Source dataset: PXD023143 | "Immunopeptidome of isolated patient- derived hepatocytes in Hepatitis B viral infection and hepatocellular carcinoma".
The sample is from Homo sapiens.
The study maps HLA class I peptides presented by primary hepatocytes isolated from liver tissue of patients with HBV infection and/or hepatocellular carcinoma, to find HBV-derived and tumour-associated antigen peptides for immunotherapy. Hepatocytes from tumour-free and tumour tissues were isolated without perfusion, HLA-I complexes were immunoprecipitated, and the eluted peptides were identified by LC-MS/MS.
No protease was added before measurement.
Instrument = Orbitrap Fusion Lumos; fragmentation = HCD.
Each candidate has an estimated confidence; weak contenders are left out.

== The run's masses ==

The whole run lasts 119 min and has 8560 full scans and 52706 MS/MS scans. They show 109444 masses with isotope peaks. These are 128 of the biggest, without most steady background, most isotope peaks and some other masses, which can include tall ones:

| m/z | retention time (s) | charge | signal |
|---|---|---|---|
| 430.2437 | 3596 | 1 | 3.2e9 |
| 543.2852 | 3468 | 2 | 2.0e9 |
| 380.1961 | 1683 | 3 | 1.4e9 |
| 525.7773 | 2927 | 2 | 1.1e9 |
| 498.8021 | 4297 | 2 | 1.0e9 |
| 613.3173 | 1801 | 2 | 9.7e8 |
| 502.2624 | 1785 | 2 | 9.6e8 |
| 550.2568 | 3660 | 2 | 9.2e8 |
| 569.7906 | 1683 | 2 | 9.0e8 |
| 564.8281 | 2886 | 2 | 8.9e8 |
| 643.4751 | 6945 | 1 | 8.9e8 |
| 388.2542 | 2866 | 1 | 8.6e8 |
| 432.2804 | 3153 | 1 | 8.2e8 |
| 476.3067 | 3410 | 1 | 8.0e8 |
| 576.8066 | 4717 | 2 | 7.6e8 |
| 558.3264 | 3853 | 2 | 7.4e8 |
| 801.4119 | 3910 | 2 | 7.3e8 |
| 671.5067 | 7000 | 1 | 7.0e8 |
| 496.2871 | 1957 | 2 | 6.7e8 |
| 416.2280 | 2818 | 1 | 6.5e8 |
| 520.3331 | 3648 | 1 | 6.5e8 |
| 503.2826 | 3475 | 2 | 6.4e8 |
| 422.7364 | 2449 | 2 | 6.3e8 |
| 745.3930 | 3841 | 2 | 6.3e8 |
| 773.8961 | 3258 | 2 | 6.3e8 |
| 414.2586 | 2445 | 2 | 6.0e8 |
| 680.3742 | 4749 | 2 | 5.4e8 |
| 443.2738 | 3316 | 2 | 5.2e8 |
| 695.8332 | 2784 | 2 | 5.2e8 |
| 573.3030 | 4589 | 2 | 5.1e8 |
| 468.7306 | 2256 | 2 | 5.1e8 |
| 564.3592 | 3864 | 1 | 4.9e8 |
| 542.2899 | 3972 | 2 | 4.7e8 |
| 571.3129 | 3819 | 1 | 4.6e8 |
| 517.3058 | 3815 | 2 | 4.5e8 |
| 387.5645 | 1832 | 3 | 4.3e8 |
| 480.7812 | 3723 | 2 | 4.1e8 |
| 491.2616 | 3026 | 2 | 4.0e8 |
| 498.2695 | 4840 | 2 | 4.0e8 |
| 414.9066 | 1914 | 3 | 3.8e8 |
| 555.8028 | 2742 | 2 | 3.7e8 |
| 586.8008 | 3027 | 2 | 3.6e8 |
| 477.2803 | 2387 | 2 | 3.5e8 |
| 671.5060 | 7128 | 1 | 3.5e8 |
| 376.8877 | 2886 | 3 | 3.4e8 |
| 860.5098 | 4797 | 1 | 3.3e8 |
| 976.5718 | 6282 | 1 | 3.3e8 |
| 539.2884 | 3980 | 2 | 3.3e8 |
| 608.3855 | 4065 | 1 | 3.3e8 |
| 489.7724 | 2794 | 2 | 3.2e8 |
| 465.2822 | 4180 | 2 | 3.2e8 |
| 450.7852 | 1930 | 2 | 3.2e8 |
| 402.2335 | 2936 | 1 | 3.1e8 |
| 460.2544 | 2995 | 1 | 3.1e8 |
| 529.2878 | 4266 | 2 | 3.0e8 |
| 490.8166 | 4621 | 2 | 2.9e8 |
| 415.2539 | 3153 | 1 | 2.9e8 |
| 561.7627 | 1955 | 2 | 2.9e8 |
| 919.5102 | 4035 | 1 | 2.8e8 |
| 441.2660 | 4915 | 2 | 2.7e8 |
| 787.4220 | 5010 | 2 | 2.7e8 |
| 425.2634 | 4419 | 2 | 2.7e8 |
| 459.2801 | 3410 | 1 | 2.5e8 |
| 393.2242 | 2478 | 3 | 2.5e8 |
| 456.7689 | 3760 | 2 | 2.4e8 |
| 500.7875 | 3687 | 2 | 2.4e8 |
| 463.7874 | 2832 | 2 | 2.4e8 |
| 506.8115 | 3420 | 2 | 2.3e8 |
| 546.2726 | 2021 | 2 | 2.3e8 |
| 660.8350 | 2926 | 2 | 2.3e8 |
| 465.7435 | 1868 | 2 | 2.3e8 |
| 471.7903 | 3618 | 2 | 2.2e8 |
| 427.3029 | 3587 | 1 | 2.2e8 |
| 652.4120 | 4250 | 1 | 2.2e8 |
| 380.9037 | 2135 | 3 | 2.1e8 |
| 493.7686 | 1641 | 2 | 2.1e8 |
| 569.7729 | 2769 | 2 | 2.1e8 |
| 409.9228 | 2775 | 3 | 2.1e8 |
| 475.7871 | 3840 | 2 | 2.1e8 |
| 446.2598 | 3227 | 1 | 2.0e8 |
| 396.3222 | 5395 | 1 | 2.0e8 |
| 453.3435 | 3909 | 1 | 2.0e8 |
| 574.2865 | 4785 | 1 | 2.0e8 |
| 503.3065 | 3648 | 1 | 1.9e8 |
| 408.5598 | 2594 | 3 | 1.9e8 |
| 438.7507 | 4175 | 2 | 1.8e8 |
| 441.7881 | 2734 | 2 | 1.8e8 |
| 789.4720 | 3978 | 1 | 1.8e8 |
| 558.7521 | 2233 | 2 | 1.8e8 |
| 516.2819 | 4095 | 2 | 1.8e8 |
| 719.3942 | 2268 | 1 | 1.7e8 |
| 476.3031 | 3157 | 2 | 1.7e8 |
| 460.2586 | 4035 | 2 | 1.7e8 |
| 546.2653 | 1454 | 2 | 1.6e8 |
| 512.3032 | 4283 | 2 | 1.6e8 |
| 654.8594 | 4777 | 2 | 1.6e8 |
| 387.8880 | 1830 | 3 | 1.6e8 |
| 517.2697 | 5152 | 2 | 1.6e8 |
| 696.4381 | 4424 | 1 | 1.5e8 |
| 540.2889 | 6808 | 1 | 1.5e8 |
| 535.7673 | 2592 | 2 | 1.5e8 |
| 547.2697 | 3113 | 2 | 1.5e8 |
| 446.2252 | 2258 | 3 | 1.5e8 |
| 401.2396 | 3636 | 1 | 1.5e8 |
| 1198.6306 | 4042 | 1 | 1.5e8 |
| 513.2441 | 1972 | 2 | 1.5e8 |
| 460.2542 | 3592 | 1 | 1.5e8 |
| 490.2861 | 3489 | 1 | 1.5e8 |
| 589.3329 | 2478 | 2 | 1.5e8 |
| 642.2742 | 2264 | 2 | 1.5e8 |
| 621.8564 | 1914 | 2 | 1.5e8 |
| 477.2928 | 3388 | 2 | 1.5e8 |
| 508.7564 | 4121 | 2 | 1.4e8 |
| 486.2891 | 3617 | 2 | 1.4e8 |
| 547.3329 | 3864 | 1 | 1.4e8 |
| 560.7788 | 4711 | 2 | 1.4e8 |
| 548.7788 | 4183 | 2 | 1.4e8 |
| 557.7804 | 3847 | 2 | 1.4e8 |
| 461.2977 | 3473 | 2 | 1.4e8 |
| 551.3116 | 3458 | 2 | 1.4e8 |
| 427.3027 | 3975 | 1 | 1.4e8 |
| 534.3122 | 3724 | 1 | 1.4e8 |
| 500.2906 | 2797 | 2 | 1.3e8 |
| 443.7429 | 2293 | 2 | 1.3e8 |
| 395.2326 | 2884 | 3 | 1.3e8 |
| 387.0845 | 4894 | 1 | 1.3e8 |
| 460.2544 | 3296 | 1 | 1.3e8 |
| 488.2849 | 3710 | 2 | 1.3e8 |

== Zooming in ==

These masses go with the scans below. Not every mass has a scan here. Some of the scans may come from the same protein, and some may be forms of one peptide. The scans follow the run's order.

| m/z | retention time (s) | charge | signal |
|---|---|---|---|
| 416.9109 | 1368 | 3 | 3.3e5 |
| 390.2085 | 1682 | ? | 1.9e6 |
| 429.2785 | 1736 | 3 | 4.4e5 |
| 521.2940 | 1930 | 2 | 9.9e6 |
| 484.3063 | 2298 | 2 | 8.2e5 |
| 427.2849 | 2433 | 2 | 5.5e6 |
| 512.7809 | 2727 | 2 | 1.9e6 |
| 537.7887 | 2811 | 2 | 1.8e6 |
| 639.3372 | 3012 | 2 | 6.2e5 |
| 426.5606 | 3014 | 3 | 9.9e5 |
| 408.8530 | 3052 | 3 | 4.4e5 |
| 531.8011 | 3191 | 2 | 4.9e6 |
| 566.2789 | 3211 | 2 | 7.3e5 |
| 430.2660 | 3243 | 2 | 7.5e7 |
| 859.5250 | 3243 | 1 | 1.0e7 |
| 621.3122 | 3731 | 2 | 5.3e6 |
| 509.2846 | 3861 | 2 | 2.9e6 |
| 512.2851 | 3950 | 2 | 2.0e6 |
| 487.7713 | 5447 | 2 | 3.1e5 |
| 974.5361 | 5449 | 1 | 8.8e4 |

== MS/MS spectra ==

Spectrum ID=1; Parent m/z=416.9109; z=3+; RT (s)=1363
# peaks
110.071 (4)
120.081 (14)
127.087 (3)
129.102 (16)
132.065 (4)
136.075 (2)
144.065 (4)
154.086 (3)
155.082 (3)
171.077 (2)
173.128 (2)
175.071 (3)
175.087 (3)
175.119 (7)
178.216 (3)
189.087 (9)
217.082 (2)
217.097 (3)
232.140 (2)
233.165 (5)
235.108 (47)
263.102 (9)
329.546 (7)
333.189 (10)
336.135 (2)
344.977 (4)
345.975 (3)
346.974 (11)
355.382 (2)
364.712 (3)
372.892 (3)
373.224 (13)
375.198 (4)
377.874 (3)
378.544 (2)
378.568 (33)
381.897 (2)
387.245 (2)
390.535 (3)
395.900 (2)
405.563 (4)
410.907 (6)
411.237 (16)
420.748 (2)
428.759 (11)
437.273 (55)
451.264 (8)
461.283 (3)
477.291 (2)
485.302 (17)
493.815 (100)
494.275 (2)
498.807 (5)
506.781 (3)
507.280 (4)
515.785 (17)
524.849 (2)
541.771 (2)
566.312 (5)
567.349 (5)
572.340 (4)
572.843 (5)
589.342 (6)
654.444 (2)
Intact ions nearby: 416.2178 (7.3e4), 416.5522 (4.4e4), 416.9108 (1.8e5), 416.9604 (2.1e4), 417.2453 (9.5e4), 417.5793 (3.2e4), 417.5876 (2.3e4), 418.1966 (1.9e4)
First choice: DFLKRQKTGR
Confidence: high
Source protein: Dehydrogenase/reductase SDR family member 6 (BDH2, Q9BUT1)
Ion assignments: 175.119 [y1], 232.140 [y2], 333.189 [y3], 461.283 [y4], 589.342 [y5], 373.224 [y6^2], 437.273 [y7^2], 493.815 [y8^2], 329.546 [y8^3], 567.349 [y9^2], 378.568 [y9^3], 263.102 [b2], 364.712 [y6-NH3^2], 428.759 [y7-NH3^2], 485.302 [y8-NH3^2], 235.108 [a2], 410.907 [p-H2O^3], 411.237 [p-NH3^3], 120.081 [imm F]

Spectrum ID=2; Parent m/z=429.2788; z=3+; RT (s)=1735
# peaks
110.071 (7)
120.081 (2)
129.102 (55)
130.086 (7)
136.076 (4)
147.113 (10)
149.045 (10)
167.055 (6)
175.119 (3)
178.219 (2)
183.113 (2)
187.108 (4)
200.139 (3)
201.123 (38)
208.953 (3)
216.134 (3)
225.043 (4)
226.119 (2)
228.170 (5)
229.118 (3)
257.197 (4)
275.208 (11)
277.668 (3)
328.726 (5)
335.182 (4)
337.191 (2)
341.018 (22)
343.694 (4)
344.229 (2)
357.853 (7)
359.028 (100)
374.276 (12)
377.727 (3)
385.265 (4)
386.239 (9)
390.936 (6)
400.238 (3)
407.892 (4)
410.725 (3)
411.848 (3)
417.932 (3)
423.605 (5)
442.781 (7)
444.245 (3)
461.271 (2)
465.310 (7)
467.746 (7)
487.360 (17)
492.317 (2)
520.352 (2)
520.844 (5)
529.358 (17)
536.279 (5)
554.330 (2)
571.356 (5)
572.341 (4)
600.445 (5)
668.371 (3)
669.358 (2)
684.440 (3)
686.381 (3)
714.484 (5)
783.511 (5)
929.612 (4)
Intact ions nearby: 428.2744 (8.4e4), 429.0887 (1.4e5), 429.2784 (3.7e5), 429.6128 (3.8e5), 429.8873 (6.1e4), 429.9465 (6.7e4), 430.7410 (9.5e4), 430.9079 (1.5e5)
First choice: DLKSKNILVKK
Confidence: low
Other contenders: DIKSKNILVKK - low
The I/L forms fit the peaks equally well.
Source protein: Activin receptor type-1 (ACVR1, Q04771) (or a close relative)
Ion assignments (top candidate): 147.113 [y1], 275.208 [y2], 374.276 [y3], 487.360 [y4], 600.445 [y5], 714.484 [y6], 929.612 [y8], 465.310 [y8^2], 529.358 [y9^2], 390.936 [y10^3], 229.118 [b2], 444.245 [b4], 572.341 [b5], 686.381 [b6], 343.694 [b6^2], 400.238 [b7^2], 129.102 [y1-H2O], 130.086 [y1-NH3], 257.197 [y2-H2O], 520.352 [y9-H2O^2], 520.844 [y9-NH3^2], 554.330 [b5-H2O], 277.668 [b5-H2O^2], 668.371 [b6-H2O], 669.358 [b6-NH3], 335.182 [b6-NH3^2], 201.123 [a2], 423.605 [p-NH3^3], 344.229 [int(KSK)]

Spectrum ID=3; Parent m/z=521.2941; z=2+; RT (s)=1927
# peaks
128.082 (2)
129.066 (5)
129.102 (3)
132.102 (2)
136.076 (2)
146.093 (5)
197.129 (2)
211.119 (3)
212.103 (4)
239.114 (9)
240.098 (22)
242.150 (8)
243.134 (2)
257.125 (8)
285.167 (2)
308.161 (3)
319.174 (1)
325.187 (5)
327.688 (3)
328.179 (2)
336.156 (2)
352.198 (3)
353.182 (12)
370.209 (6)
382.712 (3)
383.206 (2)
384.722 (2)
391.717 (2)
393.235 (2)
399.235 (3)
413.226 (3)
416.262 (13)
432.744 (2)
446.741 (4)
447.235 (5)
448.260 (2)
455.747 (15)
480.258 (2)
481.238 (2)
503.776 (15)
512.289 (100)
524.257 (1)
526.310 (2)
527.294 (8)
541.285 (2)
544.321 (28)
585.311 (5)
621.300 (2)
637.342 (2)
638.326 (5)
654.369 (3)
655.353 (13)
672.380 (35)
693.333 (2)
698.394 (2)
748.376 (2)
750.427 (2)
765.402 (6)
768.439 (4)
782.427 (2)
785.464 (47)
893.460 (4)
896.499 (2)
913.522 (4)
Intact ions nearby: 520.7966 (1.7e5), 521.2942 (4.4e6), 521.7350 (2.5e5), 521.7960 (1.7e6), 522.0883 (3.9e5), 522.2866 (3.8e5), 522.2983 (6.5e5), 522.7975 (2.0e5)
First choice: QQLQQRQI
Confidence: high
Source protein: Mitochondrial import receptor subunit TOM22 homolog (TOMM22, Q9NS69)
Ion assignments: 132.102 [y1], 416.262 [y3], 544.321 [y4], 672.380 [y5], 785.464 [y6], 393.235 [y6^2], 913.522 [y7], 257.125 [b2], 370.209 [b3], 782.427 [b6], 391.717 [b6^2], 455.747 [b7^2], 242.150 [y2-H2O], 243.134 [y2-NH3], 399.235 [y3-NH3], 526.310 [y4-H2O], 527.294 [y4-NH3], 655.353 [y5-NH3], 328.179 [y5-NH3^2], 768.439 [y6-NH3], 384.722 [y6-NH3^2], 896.499 [y7-NH3], 239.114 [b2-H2O], 240.098 [b2-NH3], 352.198 [b3-H2O], 353.182 [b3-NH3], 480.258 [b4-H2O], 481.238 [b4-NH3], 765.402 [b6-NH3], 382.712 [b6-H2O^2], 383.206 [b6-NH3^2], 893.460 [b7-NH3], 446.741 [b7-H2O^2], 447.235 [b7-NH3^2], 512.289 [p-H2O^2], 285.167 [int(QR)], 413.226 [int(QQR)], 541.285 [int(QQRQ)]

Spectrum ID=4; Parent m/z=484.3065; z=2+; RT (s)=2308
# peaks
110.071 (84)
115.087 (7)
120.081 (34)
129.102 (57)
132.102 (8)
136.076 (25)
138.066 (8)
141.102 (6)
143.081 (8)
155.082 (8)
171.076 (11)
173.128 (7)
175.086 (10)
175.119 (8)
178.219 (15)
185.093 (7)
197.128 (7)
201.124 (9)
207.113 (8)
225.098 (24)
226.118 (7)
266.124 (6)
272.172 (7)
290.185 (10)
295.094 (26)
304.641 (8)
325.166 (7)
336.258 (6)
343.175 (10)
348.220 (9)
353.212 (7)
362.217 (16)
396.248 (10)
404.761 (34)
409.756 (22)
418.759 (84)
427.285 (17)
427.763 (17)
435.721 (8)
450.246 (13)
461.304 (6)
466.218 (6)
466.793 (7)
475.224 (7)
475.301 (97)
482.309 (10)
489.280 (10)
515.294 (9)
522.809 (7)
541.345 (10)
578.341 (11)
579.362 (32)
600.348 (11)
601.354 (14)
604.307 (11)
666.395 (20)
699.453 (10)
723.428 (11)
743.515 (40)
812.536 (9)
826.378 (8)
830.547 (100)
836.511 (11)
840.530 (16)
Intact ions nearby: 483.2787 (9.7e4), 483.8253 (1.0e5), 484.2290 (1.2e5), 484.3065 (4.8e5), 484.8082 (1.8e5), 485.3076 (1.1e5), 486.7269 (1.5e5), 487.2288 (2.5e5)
First choice: HSKRTLLI
Confidence: fairly high
Source protein: Vimentin (VIM, P08670)
Ion assignments: 132.102 [y1], 743.515 [y6], 830.547 [y7], 225.098 [b2], 723.428 [b6], 362.217 [b6^2], 836.511 [b7], 418.759 [b7^2], 812.536 [y7-H2O], 353.212 [b6-H2O^2], 409.756 [b7-H2O^2], 475.301 [p-H2O^2], 110.071 [imm H]

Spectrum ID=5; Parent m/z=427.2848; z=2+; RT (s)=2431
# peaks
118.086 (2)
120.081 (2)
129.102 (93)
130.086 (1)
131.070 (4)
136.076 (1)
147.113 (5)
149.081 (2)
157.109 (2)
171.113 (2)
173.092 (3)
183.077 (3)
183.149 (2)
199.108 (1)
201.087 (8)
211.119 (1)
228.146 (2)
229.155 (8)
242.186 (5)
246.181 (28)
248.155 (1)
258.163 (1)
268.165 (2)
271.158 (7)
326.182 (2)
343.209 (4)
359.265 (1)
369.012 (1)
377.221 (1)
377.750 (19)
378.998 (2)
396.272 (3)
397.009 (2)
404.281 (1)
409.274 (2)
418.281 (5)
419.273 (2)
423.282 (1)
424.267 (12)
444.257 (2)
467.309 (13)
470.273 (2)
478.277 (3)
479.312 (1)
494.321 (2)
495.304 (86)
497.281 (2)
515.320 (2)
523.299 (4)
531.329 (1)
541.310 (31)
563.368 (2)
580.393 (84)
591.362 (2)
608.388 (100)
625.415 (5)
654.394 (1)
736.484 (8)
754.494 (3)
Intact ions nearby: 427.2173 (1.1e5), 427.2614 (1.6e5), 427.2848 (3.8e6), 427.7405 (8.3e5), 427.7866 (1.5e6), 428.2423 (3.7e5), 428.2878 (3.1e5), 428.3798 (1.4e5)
First choice: RAPVAIKV
Confidence: high
Source protein: Mixed lineage kinase domain-like protein (MLKL, Q8NB16)
Ion assignments: 118.086 [y1], 246.181 [y2], 359.265 [y3], 228.146 [b2], 424.267 [b4], 495.304 [b5], 248.155 [b5^2], 608.388 [b6], 736.484 [b7], 229.155 [y2-NH3], 211.119 [b2-NH3], 478.277 [b5-NH3], 591.362 [b6-NH3], 396.272 [a4], 467.309 [a5], 580.393 [a6], 418.281 [p-H2O^2], 171.113 [int(VA)], 242.186 [int(IK)], 268.165 [int(APV)]

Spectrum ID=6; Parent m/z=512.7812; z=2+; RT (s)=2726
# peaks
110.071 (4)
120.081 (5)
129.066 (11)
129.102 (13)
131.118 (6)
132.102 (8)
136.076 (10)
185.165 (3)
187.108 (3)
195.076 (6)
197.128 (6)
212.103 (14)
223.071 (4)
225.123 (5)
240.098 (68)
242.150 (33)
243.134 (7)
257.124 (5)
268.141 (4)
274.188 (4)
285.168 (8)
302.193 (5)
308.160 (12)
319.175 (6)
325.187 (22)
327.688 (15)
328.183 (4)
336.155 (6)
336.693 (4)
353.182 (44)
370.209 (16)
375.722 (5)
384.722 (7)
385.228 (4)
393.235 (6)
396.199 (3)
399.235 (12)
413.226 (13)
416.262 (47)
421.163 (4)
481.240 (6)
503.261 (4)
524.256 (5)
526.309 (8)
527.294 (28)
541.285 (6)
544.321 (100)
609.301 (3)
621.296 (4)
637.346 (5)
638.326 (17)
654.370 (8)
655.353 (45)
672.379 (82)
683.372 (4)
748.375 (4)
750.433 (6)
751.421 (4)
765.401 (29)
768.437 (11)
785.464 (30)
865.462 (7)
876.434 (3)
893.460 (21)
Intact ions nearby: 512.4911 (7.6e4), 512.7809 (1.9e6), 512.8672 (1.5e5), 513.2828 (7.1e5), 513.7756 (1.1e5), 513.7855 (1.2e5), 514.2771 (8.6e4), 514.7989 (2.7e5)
Relative to scan 3, the neutral mass is about 17.03 Da lighter. The peaks in common include scan 3's y1, y3, y4, y5, y6 and y6^2. Shifted by that mass: scan 3's b2 to 240.098, b3 to 353.182, b6 to 765.401.
First choice: (pyro)-QQLQQRQI
Confidence: high
Source protein: Mitochondrial import receptor subunit TOM22 homolog (TOMM22, Q9NS69)
Ion assignments: 132.102 [y1], 416.262 [y3], 544.321 [y4], 672.379 [y5], 336.693 [y5^2], 785.464 [y6], 393.235 [y6^2], 240.098 [b2], 353.182 [b3], 481.240 [b4], 609.301 [b5], 765.401 [b6], 893.460 [b7], 242.150 [y2-H2O], 243.134 [y2-NH3], 399.235 [y3-NH3], 526.309 [y4-H2O], 527.294 [y4-NH3], 655.353 [y5-NH3], 328.183 [y5-NH3^2], 768.437 [y6-NH3], 384.722 [y6-NH3^2], 223.071 [b2-NH3], 336.155 [b3-NH3], 748.375 [b6-NH3], 876.434 [b7-NH3], 212.103 [a2], 325.187 [a3], 865.462 [a7], 257.124 [int(QQ)], 285.168 [int(QR)], 370.209 [int(QLQ)], 413.226 [int(QQR)], 541.285 [int(QQRQ)]

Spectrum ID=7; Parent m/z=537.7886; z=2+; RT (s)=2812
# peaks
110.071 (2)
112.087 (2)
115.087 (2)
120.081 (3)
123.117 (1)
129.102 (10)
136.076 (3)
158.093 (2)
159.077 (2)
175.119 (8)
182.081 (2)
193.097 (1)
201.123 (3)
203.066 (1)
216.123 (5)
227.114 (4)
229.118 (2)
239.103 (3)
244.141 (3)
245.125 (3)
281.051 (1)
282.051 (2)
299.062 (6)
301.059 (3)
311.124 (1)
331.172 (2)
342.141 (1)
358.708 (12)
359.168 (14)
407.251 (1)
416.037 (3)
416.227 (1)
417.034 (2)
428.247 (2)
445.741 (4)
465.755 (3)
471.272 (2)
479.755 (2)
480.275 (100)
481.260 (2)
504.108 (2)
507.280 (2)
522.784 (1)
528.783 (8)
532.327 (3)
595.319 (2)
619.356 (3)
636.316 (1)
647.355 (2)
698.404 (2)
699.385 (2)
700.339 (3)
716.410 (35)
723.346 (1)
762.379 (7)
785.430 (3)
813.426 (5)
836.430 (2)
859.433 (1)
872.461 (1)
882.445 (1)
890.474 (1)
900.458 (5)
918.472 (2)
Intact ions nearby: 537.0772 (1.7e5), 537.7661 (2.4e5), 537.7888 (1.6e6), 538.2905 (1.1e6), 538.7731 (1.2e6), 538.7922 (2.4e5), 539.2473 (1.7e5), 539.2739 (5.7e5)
First choice: DSRPPFLSR
Confidence: high
Source protein: Serine/threonine-protein kinase N1 (PKN1, Q16512)
Ion assignments: 175.119 [y1], 619.356 [y5], 716.410 [y6], 358.708 [y6^2], 480.275 [y8^2], 203.066 [b2], 359.168 [b3], 700.339 [b6], 813.426 [b7], 900.458 [b8], 158.093 [y1-NH3], 244.141 [y2-H2O], 245.125 [y2-NH3], 698.404 [y6-H2O], 699.385 [y6-NH3], 428.247 [y7-NH3^2], 471.272 [y8-H2O^2], 342.141 [b3-NH3], 882.445 [b8-H2O], 331.172 [a3], 785.430 [a7], 872.461 [a8], 528.783 [p-H2O^2], 201.123 [int(LS)], 112.087 [imm R-NH3], 120.081 [imm F]
Probable co-eluting peptide: DAKDDFPLR/2 at m/z 538.77, with 532.327 [y4], 647.355 [y5], 762.379 [y6], 890.474 [y7]

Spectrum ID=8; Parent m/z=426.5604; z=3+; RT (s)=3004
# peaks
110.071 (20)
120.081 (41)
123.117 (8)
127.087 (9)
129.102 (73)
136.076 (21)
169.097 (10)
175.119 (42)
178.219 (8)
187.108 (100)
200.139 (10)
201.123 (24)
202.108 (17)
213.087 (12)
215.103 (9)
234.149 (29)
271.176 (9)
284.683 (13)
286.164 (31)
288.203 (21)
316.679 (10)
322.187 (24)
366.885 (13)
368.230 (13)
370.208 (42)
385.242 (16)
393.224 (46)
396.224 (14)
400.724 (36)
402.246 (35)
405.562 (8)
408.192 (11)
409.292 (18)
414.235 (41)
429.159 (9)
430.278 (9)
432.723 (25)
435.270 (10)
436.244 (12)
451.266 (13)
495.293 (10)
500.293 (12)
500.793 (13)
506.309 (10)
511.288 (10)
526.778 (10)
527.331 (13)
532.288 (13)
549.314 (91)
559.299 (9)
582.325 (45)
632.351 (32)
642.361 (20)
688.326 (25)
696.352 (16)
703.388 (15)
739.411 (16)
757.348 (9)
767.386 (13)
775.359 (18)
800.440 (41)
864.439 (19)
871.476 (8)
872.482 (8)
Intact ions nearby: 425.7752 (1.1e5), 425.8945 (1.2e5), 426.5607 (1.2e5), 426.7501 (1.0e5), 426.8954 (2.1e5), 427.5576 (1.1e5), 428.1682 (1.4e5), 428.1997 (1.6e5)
First choice: DVKAPAM(ox)FNIR
Confidence: high
Source protein: Small ribosomal subunit protein eS1 (RPS3A, P61247)
Ion assignments: 175.119 [y1], 288.203 [y2], 402.246 [y3], 549.314 [y4], 696.352 [y5], 767.386 [y6], 864.439 [y7], 432.723 [y7^2], 532.288 [y9^2], 215.103 [b2], 414.235 [b4], 511.288 [b5], 582.325 [b6], 271.176 [y2-NH3], 632.351 [y5-CH4SO], 703.388 [y6-CH4SO], 800.440 [y7-CH4SO], 400.724 [y7-CH4SO^2], 871.476 [y8-CH4SO], 500.293 [y9-CH4SO^2], 396.224 [b4-H2O], 187.108 [a2], 368.230 [int(KAPA)], 120.081 [imm F], 500.793 [y9-CH4SO^2 M+1], 872.482 [y8-CH4SO M+1]

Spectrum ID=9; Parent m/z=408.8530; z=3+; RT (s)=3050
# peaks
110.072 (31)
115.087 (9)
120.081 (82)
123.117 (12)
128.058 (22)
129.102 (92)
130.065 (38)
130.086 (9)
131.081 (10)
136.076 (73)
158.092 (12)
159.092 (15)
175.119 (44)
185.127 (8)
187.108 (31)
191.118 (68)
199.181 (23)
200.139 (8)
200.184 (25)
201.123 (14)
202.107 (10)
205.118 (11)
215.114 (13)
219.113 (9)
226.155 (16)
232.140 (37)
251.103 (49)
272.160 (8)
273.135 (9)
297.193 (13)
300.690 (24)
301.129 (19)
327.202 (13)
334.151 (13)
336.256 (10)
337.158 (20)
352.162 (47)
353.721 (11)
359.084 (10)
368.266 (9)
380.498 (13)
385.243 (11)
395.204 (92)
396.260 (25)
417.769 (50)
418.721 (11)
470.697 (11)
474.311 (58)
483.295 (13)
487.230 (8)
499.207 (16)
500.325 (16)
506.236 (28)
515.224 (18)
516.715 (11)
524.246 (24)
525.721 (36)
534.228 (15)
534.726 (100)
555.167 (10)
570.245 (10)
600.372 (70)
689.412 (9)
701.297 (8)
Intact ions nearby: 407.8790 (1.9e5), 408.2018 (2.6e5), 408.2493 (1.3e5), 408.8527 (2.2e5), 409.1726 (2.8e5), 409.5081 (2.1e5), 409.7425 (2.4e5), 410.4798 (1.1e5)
First choice: DVHYWEYGR
Confidence: high
Source protein: Sorbitol dehydrogenase (SORD, Q00796)
Ion assignments: 175.119 [y1], 232.140 [y2], 395.204 [y3], 524.246 [y4], 352.162 [b3], 515.224 [b4], 701.297 [b5], 525.721 [b8^2], 158.092 [y1-NH3], 215.114 [y2-NH3], 506.236 [y4-H2O], 334.151 [b3-H2O], 516.715 [b8-H2O^2], 187.108 [a2], 487.230 [a4], 110.072 [imm H], 136.076 [imm Y], 159.092 [imm W]

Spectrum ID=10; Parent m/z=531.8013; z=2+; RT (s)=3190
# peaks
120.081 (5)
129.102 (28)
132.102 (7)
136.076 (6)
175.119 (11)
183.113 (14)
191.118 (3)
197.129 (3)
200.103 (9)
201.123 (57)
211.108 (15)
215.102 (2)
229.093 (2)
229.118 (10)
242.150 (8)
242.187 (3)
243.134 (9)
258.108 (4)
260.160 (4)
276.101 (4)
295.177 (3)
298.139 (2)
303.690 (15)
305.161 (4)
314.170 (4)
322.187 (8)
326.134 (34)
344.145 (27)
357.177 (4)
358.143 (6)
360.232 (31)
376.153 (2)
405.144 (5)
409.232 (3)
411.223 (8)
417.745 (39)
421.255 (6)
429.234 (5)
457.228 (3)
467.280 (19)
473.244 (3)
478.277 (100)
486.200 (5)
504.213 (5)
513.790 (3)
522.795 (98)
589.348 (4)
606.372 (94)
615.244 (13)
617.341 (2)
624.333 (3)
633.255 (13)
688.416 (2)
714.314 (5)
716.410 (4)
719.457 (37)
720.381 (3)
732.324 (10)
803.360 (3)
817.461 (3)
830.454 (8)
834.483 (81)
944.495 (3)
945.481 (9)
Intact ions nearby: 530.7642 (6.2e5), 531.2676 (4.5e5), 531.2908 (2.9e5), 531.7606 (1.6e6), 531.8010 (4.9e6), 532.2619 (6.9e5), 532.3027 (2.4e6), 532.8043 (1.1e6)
First choice: EVDIKGVFR
Confidence: high
Source protein: Sorbitol dehydrogenase (SORD, Q00796)
Ion assignments: 175.119 [y1], 322.187 [y2], 421.255 [y3], 478.277 [y4], 606.372 [y5], 303.690 [y5^2], 719.457 [y6], 360.232 [y6^2], 834.483 [y7], 417.745 [y7^2], 467.280 [y8^2], 229.118 [b2], 344.145 [b3], 457.228 [b4], 305.161 [y2-NH3], 589.348 [y5-NH3], 295.177 [y5-NH3^2], 817.461 [y7-NH3], 409.232 [y7-NH3^2], 211.108 [b2-H2O], 326.134 [b3-H2O], 624.333 [b6-H2O], 201.123 [a2], 429.234 [a4], 522.795 [p-H2O^2], 215.102 [int(VD)], 242.187 [int(IK)], 120.081 [imm F]

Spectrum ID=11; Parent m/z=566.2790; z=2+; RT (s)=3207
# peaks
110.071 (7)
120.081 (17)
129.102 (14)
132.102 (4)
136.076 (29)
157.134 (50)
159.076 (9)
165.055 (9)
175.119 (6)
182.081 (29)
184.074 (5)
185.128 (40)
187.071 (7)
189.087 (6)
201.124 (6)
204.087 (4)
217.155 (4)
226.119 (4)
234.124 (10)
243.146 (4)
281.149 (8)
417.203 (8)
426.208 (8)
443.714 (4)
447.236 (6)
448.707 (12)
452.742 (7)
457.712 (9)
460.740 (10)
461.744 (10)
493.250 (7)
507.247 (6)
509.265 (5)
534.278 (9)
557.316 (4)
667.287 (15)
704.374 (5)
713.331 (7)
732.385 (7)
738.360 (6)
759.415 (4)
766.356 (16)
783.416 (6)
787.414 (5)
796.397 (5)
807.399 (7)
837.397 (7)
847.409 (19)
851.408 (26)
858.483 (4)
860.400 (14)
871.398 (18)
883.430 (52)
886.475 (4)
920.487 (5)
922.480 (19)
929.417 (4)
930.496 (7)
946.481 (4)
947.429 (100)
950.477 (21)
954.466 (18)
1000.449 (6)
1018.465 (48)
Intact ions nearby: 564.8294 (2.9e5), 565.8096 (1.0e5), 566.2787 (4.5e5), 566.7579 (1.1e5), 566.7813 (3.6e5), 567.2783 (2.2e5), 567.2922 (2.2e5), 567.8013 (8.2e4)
First choice: LASFREM(ox)VY
Confidence: high
Source protein: NF-kappa-B-activating protein (NKAP, Q8N5F7)
Ion assignments: 182.081 [y1], 281.149 [y2], 713.331 [y5], 860.400 [y6], 947.429 [y7], 1018.465 [y8], 185.128 [b2], 704.374 [b6], 851.408 [b7], 426.208 [b7^2], 950.477 [b8], 796.397 [y6-CH4SO], 883.430 [y7-CH4SO], 929.417 [y7-H2O], 954.466 [y8-CH4SO], 1000.449 [y8-H2O], 557.316 [b5-H2O], 787.414 [b7-CH4SO], 417.203 [b7-H2O^2], 886.475 [b8-CH4SO], 157.134 [a2], 922.480 [a8], 534.278 [p-CH4SO^2], 159.076 [int(AS)], 120.081 [imm F], 136.076 [imm Y]

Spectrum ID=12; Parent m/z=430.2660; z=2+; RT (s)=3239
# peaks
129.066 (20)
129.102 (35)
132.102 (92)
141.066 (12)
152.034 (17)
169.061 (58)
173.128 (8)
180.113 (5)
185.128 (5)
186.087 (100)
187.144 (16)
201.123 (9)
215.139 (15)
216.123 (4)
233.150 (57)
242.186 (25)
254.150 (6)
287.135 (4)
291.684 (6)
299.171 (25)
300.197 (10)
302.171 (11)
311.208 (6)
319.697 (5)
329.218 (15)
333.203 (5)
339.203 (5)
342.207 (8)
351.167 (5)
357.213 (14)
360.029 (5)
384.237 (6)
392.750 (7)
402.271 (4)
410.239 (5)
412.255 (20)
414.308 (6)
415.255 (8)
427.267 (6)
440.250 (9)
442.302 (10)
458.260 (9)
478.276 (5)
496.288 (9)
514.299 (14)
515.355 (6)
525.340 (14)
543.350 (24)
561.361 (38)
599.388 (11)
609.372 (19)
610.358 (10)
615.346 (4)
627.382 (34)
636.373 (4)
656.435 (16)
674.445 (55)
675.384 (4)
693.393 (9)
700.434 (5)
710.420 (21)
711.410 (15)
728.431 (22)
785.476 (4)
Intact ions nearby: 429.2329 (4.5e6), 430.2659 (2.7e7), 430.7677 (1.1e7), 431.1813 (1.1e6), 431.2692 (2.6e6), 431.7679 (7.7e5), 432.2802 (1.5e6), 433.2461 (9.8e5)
First choice: GQLKSLTI
Confidence: high
Source protein: DnaJ homolog subfamily B member 6 (DNAJB6, O75190)
Ion assignments: 132.102 [y1], 233.150 [y2], 561.361 [y5], 674.445 [y6], 186.087 [b2], 299.171 [b3], 427.267 [b4], 514.299 [b5], 627.382 [b6], 728.431 [b7], 215.139 [y2-H2O], 415.255 [y4-H2O], 543.350 [y5-H2O], 656.435 [y6-H2O], 785.476 [y7-NH3], 392.750 [y7-H2O^2], 169.061 [b2-NH3], 410.239 [b4-NH3], 496.288 [b5-H2O], 609.372 [b6-H2O], 610.358 [b6-NH3], 710.420 [b7-H2O], 711.410 [b7-NH3], 599.388 [a6], 700.434 [a7], 173.128 [int(SL-CO)], 201.123 [int(SL)], 242.186 [int(LK)], 302.171 [int(SLT)], 311.208 [int(LKS-H2O)], 329.218 [int(LKS)], 442.302 [int(LKSL)]

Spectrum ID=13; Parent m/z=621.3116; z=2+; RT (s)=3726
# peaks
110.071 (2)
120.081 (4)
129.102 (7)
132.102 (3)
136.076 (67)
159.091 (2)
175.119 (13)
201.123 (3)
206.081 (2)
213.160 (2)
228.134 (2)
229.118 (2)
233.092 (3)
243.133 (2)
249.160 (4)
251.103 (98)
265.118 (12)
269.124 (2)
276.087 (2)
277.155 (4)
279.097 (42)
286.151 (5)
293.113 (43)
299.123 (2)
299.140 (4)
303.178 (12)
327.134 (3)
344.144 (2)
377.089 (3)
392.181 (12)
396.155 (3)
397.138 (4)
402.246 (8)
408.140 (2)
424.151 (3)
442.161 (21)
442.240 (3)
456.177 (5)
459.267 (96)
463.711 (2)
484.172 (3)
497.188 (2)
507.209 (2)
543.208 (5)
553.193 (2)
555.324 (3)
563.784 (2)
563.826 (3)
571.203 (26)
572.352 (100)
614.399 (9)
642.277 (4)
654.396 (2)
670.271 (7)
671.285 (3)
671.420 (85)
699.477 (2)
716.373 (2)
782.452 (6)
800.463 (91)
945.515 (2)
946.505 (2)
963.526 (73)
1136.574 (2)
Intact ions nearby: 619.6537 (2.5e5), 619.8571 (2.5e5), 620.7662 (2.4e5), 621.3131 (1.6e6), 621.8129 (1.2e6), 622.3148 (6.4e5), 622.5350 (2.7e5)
First choice: DYYEVLGVQR
Confidence: high
Source protein: DnaJ homolog subfamily B member 6 (DNAJB6, O75190)
Ion assignments: 175.119 [y1], 303.178 [y2], 402.246 [y3], 459.267 [y4], 572.352 [y5], 671.420 [y6], 800.463 [y7], 963.526 [y8], 279.097 [b2], 442.161 [b3], 571.203 [b4], 670.271 [b5], 286.151 [y2-NH3], 442.240 [y4-NH3], 555.324 [y5-NH3], 654.396 [y6-NH3], 782.452 [y7-H2O], 945.515 [y8-H2O], 946.505 [y8-NH3], 424.151 [b3-H2O], 553.193 [b4-H2O], 251.103 [a2], 543.208 [a4], 642.277 [a5], 201.123 [int(EV-CO)], 213.160 [int(VL)], 228.134 [int(VQ)], 229.118 [int(EV)], 265.118 [int(YE-CO)], 293.113 [int(YE)], 299.140 [int(YY-CO)], 327.134 [int(YY)], 392.181 [int(YEV)], 456.177 [int(YYE)], 136.076 [imm Y]

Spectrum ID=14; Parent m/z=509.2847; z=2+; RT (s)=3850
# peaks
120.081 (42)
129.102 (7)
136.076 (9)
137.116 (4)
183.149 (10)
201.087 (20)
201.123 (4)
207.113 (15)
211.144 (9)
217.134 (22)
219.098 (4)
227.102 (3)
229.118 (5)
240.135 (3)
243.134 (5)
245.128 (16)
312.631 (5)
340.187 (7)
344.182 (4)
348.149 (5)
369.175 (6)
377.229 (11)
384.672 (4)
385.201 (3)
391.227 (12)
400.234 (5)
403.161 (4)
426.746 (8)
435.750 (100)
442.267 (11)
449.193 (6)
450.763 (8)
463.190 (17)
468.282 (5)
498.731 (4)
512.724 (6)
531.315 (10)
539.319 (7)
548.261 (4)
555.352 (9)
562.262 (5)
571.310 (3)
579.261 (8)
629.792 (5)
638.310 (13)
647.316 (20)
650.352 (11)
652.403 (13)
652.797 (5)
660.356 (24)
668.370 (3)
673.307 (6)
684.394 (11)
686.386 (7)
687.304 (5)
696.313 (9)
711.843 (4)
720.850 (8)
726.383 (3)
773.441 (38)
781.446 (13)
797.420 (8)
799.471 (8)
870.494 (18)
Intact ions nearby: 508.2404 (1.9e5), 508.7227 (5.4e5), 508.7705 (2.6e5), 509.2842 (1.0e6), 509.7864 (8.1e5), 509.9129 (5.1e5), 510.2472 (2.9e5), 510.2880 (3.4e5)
First choice: FPLEKALEA
Confidence: high
Source protein: Sorbitol dehydrogenase (SORD, Q00796)
Ion assignments: 219.098 [y2], 531.315 [y5], 660.356 [y6], 773.441 [y7], 870.494 [y8], 435.750 [y8^2], 245.128 [b2], 686.386 [b6], 799.471 [b7], 201.087 [y2-H2O], 426.746 [y8-H2O^2], 668.370 [b6-H2O], 217.134 [a2], 183.149 [int(PL-CO)], 211.144 [int(PL)], 243.134 [int(LE)], 340.187 [int(PLE)], 442.267 [int(LEKA)], 468.282 [int(PLEK)], 539.319 [int(PLEKA)], 652.403 [int(PLEKAL)], 120.081 [imm F]

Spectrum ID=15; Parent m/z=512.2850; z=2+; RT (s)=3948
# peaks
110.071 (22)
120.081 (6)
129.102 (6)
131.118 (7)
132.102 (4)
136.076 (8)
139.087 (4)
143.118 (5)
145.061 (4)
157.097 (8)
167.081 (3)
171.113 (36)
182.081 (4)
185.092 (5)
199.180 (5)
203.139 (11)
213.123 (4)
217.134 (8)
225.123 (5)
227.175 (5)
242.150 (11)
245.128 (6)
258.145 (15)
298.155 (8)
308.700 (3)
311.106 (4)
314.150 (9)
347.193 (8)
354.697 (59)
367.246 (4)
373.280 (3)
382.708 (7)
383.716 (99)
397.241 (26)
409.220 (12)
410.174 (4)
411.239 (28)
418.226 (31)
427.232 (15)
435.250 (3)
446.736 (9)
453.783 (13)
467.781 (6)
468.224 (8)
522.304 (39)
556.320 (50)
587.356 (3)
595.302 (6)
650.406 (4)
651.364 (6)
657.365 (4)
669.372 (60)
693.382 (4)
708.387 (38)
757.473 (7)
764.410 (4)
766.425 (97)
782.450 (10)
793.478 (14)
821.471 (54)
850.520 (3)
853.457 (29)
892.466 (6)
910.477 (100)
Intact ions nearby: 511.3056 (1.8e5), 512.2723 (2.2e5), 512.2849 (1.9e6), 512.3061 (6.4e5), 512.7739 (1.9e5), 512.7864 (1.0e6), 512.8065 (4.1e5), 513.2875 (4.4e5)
First choice: IGSPFLRAY
Confidence: high
Source protein: Nucleolar protein 10 (NOL10, Q9BSC4)
Ion assignments: 182.081 [y1], 409.220 [y3], 522.304 [y4], 669.372 [y5], 766.425 [y6], 383.716 [y6^2], 853.457 [y7], 427.232 [y7^2], 910.477 [y8], 171.113 [b2], 258.145 [b3], 418.226 [y7-H2O^2], 892.466 [y8-H2O], 446.736 [y8-H2O^2], 143.118 [a2], 145.061 [int(GS)], 157.097 [int(SP-CO)], 167.081 [int(SP-H2O)], 185.092 [int(SP)], 217.134 [int(PF-CO)], 245.128 [int(PF)], 120.081 [imm F], 136.076 [imm Y]
Probable co-eluting peptide: LPRPPM(ox)LLA/2 at m/z 512.30, with 203.139 [y2], 367.246 [b3], 657.365 [y6], 708.387 [b6], 821.471 [b7]

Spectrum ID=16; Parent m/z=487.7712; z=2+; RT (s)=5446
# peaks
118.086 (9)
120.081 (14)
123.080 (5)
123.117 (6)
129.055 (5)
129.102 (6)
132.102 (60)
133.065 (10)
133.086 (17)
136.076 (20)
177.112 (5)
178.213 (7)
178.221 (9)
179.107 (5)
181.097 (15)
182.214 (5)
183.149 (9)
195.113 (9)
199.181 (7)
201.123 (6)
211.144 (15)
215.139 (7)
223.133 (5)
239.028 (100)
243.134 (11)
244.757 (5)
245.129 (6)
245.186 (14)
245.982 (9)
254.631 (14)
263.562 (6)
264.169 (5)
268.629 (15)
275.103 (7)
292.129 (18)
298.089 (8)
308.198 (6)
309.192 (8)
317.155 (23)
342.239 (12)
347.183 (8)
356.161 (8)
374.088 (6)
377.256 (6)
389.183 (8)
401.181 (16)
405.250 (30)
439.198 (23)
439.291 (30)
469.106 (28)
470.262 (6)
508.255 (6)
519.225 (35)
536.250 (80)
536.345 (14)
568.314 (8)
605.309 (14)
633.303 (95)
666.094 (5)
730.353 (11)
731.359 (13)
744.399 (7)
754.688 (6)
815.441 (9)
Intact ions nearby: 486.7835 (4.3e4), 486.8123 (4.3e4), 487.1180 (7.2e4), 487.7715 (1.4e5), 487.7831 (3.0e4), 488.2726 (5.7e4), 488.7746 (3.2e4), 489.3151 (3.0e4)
First choice: YQFPPPLI
Confidence: high
Source protein: PHD finger protein 12 (PHF12, Q96QT6)
Ion assignments: 132.102 [y1], 245.186 [y2], 342.239 [y3], 439.291 [y4], 536.345 [y5], 292.129 [b2], 439.198 [b3], 536.250 [b4], 633.303 [b5], 730.353 [b6], 275.103 [b2-NH3], 519.225 [b4-NH3], 508.255 [a4], 605.309 [a5], 183.149 [int(PL-CO)], 195.113 [int(PP)], 211.144 [int(PL)], 245.129 [int(FP)], 308.198 [int(PPL)], 405.250 [int(PPPL)], 120.081 [imm F], 136.076 [imm Y]

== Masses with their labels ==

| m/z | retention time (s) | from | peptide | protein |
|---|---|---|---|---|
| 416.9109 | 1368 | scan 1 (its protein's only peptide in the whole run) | DFLKRQKTGR | BDH2 (rests on one peptide) |
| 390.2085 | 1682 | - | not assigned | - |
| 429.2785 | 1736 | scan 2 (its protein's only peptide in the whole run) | DLKSKNILVKK (I or L uncertain) | ACVR1 (or a close relative) (rests on one peptide) |
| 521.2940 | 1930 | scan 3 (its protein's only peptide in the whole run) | QQLQQRQI | TOMM22 (rests on one peptide) |
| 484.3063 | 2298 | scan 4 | HSKRTLLI | VIM |
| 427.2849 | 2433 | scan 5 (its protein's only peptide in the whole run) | RAPVAIKV | MLKL (rests on one peptide) |
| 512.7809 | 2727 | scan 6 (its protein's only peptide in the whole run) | (pyro)-QQLQQRQI | TOMM22 (rests on one peptide) |
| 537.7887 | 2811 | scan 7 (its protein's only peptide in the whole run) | DSRPPFLSR | PKN1 (rests on one peptide) |
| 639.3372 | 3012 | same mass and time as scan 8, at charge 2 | DVKAPAM(ox)FNIR | RPS3A |
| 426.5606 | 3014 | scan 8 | DVKAPAM(ox)FNIR | RPS3A |
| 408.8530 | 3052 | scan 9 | DVHYWEYGR | SORD |
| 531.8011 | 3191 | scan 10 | EVDIKGVFR | SORD |
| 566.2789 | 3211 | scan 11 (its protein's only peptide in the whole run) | LASFREM(ox)VY | NKAP (rests on one peptide) |
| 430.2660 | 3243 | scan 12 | GQLKSLTI | DNAJB6 |
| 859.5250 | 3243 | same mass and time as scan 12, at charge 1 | GQLKSLTI | DNAJB6 |
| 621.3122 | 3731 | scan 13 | DYYEVLGVQR | DNAJB6 |
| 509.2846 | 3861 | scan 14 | FPLEKALEA | SORD |
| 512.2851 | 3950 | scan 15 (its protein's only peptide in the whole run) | IGSPFLRAY | NOL10 (rests on one peptide) |
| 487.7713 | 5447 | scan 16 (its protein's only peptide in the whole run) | YQFPPPLI | PHF12 (rests on one peptide) |
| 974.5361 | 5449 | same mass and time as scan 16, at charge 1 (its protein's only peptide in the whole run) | YQFPPPLI | PHF12 (rests on one peptide) |

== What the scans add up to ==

- Scans 9, 10 and 14: 3 peptides of Sorbitol dehydrogenase (SORD, Q00796). These scans cover residues 48-56, 291-299 and 326-334 of its 357 residues.
- Scans 12 and 13: 2 peptides of DnaJ homolog subfamily B member 6 (DNAJB6, O75190). These scans cover residues 3-12 and 222-229 of its 326 residues.